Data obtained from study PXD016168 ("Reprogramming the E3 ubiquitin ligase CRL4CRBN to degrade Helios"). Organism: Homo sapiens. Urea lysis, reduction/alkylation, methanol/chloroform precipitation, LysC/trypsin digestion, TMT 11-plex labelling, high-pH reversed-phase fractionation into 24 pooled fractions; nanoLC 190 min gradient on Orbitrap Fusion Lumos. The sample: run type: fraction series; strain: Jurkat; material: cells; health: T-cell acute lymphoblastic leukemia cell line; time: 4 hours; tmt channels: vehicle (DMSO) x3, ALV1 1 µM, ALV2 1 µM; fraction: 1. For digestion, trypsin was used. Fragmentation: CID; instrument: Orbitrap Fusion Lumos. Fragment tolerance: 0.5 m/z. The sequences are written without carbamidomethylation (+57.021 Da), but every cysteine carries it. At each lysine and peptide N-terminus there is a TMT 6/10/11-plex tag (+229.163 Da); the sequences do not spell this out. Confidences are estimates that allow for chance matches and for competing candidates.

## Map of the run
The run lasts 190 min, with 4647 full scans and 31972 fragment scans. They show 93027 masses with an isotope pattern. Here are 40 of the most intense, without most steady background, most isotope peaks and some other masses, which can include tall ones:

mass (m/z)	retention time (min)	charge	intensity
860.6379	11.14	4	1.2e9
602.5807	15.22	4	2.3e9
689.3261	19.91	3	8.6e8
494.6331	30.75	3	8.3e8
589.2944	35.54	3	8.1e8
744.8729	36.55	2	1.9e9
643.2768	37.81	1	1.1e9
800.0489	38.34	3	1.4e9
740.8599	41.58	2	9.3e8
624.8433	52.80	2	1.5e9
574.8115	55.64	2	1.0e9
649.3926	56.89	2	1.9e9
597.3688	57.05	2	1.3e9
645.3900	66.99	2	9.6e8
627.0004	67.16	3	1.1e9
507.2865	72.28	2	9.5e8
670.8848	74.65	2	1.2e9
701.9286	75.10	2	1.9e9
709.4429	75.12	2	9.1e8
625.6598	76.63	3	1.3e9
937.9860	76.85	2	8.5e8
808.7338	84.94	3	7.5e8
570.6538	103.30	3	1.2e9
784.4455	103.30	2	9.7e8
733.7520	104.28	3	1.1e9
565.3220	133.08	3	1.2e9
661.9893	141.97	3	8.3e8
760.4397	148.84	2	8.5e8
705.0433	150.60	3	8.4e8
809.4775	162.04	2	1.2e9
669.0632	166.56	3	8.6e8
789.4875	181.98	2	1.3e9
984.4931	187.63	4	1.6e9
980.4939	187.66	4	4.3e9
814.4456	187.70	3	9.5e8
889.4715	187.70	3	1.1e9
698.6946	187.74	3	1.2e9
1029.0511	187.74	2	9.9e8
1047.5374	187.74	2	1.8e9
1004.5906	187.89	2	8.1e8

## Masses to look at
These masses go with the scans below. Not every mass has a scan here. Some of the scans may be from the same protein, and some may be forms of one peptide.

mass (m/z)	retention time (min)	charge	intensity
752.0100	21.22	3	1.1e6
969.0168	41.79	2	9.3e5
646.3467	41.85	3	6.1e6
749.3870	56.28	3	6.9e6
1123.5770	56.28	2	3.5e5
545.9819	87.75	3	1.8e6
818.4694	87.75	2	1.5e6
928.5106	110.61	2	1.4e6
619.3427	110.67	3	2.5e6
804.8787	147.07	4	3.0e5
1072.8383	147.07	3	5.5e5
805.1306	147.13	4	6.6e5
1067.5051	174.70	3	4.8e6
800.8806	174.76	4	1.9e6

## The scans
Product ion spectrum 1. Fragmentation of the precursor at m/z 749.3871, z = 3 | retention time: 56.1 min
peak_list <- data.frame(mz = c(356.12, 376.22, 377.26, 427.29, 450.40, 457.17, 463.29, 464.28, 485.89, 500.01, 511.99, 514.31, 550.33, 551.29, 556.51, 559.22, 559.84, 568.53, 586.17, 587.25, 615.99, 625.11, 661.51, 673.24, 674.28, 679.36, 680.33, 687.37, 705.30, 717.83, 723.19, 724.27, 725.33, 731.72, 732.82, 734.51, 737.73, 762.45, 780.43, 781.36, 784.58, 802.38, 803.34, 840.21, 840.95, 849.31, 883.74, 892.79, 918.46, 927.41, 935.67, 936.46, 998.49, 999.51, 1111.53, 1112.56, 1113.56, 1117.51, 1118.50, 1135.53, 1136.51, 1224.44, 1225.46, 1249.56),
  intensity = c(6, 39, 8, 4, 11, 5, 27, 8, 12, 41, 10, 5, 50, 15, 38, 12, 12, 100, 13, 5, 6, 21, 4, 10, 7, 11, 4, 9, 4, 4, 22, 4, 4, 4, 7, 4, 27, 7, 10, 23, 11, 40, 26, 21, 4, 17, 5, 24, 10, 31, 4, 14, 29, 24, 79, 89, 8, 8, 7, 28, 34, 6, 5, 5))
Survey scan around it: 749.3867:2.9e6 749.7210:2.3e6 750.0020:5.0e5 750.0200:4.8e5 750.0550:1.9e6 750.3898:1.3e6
First choice: EGEEQPVLPEETESSK
Probability: 0.99
Not ruled out: none
Fragment matches: 568.53 -> y8^2, 1111.53 -> b8, 550.33 -> y3, 802.38 -> b5, 376.22 -> y1, 556.51 -> b8^2, 998.49 -> b7, 1135.53 -> y8, 463.29 -> y2, 803.34 -> b5 13C, 892.79 -> b14^2, 723.19 -> y11^2, 625.11 -> y9^2, 849.31 -> b13^2, 551.29 -> y3 13C, 559.22 -> y8-18^2, 679.36 -> y4, 784.58 -> b12^2, 450.40 -> b6^2, 780.43 -> y5, 464.28 -> y2 13C, 1117.51 -> y8-18, 377.26 -> y1 13C, 762.45 -> y5-18, 615.99 -> y9-18^2, 680.33 -> y4 13C

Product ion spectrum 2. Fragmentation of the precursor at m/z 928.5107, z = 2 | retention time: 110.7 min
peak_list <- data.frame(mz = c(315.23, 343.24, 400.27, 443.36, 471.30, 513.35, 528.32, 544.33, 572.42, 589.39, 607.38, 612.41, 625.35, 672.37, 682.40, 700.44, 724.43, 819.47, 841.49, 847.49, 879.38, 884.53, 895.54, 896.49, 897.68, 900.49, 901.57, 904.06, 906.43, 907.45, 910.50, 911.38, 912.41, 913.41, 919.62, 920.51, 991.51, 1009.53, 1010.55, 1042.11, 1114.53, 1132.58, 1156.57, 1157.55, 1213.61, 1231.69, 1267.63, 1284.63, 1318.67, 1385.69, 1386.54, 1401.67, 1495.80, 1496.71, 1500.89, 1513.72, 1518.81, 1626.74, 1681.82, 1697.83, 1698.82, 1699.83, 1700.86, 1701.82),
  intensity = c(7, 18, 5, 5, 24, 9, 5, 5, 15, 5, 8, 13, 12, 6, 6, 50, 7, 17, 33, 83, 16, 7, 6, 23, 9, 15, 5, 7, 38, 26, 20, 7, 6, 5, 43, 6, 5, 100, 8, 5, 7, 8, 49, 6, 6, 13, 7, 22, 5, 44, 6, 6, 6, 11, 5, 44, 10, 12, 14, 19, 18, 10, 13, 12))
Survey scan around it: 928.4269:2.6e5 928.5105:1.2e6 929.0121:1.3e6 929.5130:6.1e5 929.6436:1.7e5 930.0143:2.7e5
First choice: LQTQFPSTVSTVYR
Probability: 0.99
Not ruled out: none
Fragment matches: 1009.53 -> y9, 847.49 -> b5, 700.44 -> b4, 1156.57 -> y10, 1513.72 -> y13, 1385.69 -> y12, 919.62 -> p-18^2, 471.30 -> b2, 1284.63 -> y11, 343.24 -> b1, 819.47 -> a5, 572.42 -> b3, 1681.82 -> b13, 1231.69 -> b9, 625.35 -> y5, 1496.71 -> y13-17, 1518.81 -> b12, 1010.55 -> y9 13C, 607.38 -> y5-18, 1132.58 -> b8, 724.43 -> y6, 1267.63 -> y11-17, 315.23 -> a1, 1114.53 -> b8-18, 672.37 -> a4, 1213.61 -> b9-18, 1495.80 -> y13-18, 1386.54 -> y12 13C, 682.40 -> b4-18, 1157.55 -> y10 13C, 1401.67 -> b11-18, 895.54 -> y8-17, 544.33 -> a3, 1318.67 -> b10, 1500.89 -> b12-18, 443.36 -> a2, 991.51 -> y9-18

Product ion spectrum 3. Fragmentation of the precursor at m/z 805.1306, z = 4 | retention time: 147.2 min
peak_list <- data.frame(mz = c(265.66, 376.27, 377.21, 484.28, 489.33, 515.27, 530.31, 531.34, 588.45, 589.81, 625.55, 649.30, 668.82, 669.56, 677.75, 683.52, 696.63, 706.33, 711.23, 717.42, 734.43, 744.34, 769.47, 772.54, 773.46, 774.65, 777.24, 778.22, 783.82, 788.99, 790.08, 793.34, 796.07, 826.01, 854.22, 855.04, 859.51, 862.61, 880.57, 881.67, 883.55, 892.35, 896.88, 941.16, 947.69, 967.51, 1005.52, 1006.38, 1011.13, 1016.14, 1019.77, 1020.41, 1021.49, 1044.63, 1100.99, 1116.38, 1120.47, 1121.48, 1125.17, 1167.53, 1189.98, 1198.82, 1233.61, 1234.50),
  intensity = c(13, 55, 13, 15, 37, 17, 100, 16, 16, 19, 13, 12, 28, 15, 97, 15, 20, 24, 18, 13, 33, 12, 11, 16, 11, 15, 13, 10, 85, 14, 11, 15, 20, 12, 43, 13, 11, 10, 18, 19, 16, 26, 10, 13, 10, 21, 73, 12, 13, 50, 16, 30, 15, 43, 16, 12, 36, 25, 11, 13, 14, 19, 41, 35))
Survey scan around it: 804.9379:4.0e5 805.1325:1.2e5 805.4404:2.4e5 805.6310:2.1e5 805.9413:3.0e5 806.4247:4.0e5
First choice: SVVDM(ox)DLDDTDDGDDNAPLFYQPGK with an M+1 precursor
Probability: 0.99
Not ruled out: none
Fragment matches: 530.31 -> y3, 783.82 -> b12^2, 1005.52 -> b7, 376.27 -> y1, 1120.47 -> b8, 1020.41 -> b17^2, 892.35 -> b6, 1121.48 -> b8 13C, 589.81 -> y8^2, 1198.82 -> b20^2, 515.27 -> b3, 883.55 -> y14^2, 531.34 -> y3 13C, 941.16 -> y15^2, 377.21 -> y1 13C, 265.66 -> y3^2, 625.55 -> y9^2, 1006.38 -> b7 13C, 826.01 -> y13^2, 1125.17 -> b19^2

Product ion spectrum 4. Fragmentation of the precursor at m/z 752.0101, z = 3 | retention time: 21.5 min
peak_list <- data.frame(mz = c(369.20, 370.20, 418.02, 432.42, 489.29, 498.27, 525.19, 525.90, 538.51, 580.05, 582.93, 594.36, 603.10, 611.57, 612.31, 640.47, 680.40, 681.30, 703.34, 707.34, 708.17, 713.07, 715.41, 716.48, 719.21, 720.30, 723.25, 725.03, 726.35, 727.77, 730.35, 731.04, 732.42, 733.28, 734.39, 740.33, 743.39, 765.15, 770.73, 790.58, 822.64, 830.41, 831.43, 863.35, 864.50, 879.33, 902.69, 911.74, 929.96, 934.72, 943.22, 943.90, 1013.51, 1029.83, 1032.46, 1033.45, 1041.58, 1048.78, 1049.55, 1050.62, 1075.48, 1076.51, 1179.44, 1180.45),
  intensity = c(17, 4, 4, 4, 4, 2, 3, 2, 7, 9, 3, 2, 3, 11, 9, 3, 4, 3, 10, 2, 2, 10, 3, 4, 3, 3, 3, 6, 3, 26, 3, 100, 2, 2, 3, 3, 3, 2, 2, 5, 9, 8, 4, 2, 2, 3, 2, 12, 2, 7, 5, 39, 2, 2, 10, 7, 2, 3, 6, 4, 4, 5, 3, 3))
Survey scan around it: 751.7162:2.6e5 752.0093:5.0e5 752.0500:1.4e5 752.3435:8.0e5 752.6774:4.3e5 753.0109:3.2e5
First choice: TASPEDSDM(ox)PDHDLEPPR
Probability: 0.99
Not ruled out: none
Fragment matches: 943.90 -> b15^2, 369.20 -> y3, 713.07 -> y12^2, 1032.46 -> b8, 822.64 -> b13^2, 830.41 -> b6, 1033.45 -> b8 13C, 489.29 -> b3, 370.20 -> y3 13C, 831.43 -> b6 13C, 1075.48 -> y9, 726.35 -> y6, 1179.44 -> b9, 715.41 -> b5, 498.27 -> y4

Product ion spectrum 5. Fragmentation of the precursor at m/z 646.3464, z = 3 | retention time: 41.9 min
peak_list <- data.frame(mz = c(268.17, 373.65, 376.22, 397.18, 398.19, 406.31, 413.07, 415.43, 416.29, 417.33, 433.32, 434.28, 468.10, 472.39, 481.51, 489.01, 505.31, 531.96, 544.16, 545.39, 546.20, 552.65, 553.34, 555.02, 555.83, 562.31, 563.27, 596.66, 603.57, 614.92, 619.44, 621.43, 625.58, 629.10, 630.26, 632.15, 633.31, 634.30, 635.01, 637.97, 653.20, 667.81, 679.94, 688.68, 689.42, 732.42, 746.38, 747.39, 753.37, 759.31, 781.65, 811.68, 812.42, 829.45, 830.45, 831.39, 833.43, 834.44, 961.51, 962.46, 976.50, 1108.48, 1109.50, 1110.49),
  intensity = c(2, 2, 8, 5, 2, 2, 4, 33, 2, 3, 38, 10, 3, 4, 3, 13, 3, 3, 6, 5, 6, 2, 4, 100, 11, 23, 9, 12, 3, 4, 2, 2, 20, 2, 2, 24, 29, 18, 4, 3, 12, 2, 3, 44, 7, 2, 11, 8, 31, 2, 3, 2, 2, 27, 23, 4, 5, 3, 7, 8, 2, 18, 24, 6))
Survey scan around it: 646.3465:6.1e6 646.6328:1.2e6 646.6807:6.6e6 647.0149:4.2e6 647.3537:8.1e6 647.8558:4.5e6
First choice: GVTCVSQM(ox)PVAEGK
Probability: 0.99
Not ruled out: none
Fragment matches: 555.02 -> b8^2, 688.68 -> b11^2, 433.32 -> y2, 415.43 -> y6^2, 753.37 -> b12^2, 633.31 -> y4, 829.45 -> y6, 562.31 -> y3, 1108.48 -> b8, 489.01 -> y7^2, 653.20 -> b10^2, 596.66 -> y9^2, 746.38 -> b5, 434.28 -> y2 13C, 563.27 -> y3 13C, 376.22 -> y1, 961.51 -> b7, 833.43 -> b6, 834.44 -> b6 13C, 732.42 -> y5, 976.50 -> y7

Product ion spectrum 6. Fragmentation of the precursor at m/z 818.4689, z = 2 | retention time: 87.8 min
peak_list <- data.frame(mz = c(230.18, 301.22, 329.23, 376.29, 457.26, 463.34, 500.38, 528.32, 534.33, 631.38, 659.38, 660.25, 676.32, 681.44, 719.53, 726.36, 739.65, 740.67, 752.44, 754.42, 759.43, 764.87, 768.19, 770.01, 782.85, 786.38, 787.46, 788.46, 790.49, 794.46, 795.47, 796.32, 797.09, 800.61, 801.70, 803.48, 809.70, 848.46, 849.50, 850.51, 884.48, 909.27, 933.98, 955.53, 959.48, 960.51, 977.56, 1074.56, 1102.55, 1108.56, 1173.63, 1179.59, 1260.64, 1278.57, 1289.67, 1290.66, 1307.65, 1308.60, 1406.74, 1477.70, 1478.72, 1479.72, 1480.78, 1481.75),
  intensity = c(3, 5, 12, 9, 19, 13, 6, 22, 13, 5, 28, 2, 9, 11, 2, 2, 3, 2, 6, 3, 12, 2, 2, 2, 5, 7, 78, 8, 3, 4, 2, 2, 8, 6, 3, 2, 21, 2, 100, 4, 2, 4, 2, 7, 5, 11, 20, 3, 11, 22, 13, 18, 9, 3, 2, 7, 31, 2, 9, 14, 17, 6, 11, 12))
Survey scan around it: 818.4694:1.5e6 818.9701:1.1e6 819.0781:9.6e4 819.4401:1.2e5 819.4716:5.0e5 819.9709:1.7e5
First choice: VQAMQPAFASK
Probability: 0.99
Not ruled out: none
Fragment matches: 849.50 -> y6, 787.46 -> b5, 1307.65 -> y10, 659.38 -> b4, 1108.56 -> y8, 528.32 -> b3, 809.70 -> p-18^2, 977.56 -> y7, 457.26 -> b2, 1179.59 -> y9, 463.34 -> y2, 1173.63 -> b9, 534.33 -> y3, 329.23 -> b1, 759.43 -> a5, 1102.55 -> b8, 960.51 -> y7-17, 681.44 -> y4, 376.29 -> y1, 1260.64 -> b10, 788.46 -> b5 13C, 955.53 -> b7, 1290.66 -> y10-17, 752.44 -> y5, 500.38 -> a3, 959.48 -> y7-18, 301.22 -> a1, 631.38 -> a4, 850.51 -> y6 13C, 1074.56 -> a8, 1308.60 -> y10 13C, 660.25 -> b4 13C, 884.48 -> b6, 1289.67 -> y10-18

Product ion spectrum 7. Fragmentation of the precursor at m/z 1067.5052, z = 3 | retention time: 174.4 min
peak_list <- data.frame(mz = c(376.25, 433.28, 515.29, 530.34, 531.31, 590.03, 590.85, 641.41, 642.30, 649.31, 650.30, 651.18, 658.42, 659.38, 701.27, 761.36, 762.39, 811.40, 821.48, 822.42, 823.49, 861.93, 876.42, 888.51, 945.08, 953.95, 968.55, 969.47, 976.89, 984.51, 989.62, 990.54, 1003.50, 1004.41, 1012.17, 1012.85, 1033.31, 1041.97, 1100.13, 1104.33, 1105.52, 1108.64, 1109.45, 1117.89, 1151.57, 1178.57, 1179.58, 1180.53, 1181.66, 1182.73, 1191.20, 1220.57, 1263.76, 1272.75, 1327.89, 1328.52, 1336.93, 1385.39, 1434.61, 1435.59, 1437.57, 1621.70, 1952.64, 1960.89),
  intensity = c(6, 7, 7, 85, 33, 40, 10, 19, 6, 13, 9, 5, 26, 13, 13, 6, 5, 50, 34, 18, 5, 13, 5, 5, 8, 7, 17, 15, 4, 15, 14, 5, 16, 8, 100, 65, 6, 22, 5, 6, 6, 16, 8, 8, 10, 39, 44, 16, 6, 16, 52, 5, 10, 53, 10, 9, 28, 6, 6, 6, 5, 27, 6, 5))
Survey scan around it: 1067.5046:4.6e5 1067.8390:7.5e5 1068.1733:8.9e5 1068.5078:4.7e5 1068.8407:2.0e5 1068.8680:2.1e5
First choice: SVVDMDLDDTDDGDDNAPLFYQPGK
Probability: 0.99
Not ruled out: none
Fragment matches: 1012.17 -> b17^2, 530.34 -> y3, 590.03 -> y8^2, 1178.57 -> y8, 821.48 -> y5, 531.31 -> y3 13C, 658.42 -> y4, 641.41 -> y4-17, 822.42 -> y5 13C, 968.55 -> y6, 989.62 -> b7, 659.38 -> y4 13C, 861.93 -> b14^2, 515.29 -> b3, 433.28 -> y2, 642.30 -> y4-17 13C, 1435.59 -> b11, 376.25 -> y1, 761.36 -> b5, 1220.57 -> y20^2, 990.54 -> b7 13C, 876.42 -> b6, 976.89 -> b16^2

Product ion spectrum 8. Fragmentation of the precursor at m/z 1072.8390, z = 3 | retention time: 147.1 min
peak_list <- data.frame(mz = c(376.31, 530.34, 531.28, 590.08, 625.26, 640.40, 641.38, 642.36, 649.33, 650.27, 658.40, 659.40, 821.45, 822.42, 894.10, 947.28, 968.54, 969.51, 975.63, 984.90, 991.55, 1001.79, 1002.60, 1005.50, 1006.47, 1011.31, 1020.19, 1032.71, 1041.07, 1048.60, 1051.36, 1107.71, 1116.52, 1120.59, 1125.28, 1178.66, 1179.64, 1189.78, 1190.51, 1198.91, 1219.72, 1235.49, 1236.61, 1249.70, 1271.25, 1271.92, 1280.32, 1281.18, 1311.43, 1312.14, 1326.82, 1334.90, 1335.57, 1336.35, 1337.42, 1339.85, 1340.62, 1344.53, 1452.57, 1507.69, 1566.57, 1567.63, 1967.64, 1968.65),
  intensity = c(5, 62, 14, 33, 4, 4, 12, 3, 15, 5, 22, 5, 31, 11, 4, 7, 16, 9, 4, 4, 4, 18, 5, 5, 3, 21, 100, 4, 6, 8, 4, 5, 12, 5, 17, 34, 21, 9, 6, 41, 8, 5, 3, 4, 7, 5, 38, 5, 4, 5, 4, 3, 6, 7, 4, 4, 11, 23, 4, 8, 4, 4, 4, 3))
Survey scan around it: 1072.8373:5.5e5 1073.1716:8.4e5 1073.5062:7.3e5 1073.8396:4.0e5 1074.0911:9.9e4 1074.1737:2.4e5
Compared with scan 7, the neutral mass is about 16.00 Da heavier. Recurring here: scan 7's y1, y3, y4, y5, y6, y8 and y8^2. Shifted by that mass, divided by the ion's charge: scan 7's b7 to 1005.50, b17^2 to 1020.19.
First choice: SVVDM(ox)DLDDTDDGDDNAPLFYQPGK
Probability: 0.99
Not ruled out: none
Fragment matches: 1020.19 -> b17^2, 530.34 -> y3, 1198.91 -> b20^2, 1280.32 -> b21^2, 1178.66 -> y8, 590.08 -> y8^2, 821.45 -> y5, 1344.53 -> b22^2, 658.40 -> y4, 1179.64 -> y8 13C, 1011.31 -> b17-18^2 or b17-17^2, 1125.28 -> b19^2, 968.54 -> y6, 531.28 -> y3 13C, 641.38 -> y4-17, 822.42 -> y5 13C, 1189.78 -> b20-18^2, 969.51 -> y6 13C, 1271.25 -> b21-18^2, 376.31 -> y1, 1120.59 -> b8, 1005.50 -> b7, 1235.49 -> b9, 659.40 -> y4 13C, 1967.64 -> b16, 1249.70 -> y9, 1566.57 -> b12, 991.55 -> y16^2, 1567.63 -> b12 13C, 640.40 -> y4-18, 625.26 -> y9^2, 1006.47 -> b7 13C, 1236.61 -> b9 13C, 1968.65 -> b16 13C, 642.36 -> y4-17 13C

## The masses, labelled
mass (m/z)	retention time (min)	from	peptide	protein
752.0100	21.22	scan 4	TASPEDSDM(ox)PDHDLEPPR	UBR5
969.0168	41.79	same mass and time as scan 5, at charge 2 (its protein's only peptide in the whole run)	GVTCVSQM(ox)PVAEGK	MED20 (rests on one peptide)
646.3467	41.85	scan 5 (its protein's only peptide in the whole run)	GVTCVSQM(ox)PVAEGK	MED20 (rests on one peptide)
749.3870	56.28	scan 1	EGEEQPVLPEETESSK	UBR5
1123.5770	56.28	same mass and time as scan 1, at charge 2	EGEEQPVLPEETESSK	UBR5
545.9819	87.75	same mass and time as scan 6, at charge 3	VQAMQPAFASK	UBR5
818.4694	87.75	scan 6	VQAMQPAFASK	UBR5
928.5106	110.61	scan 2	LQTQFPSTVSTVYR	CTU2
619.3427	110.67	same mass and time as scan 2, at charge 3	LQTQFPSTVSTVYR	CTU2
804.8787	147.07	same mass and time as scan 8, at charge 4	SVVDM(ox)DLDDTDDGDDNAPLFYQPGK	UBR5
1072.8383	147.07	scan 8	SVVDM(ox)DLDDTDDGDDNAPLFYQPGK	UBR5
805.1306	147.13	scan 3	SVVDM(ox)DLDDTDDGDDNAPLFYQPGK with an M+1 precursor	UBR5
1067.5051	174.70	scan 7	SVVDMDLDDTDDGDDNAPLFYQPGK	UBR5
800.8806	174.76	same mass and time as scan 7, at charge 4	SVVDMDLDDTDDGDDNAPLFYQPGK	UBR5

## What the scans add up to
- Scans 1, 3, 4, 6, 7 and 8: 4 peptides of E3 ubiquitin-protein ligase UBR5 (UBR5, O95071). These scans cover residues 1306-1323, 2121-2136, 2405-2415 and 2486-2510 of its 2799 residues.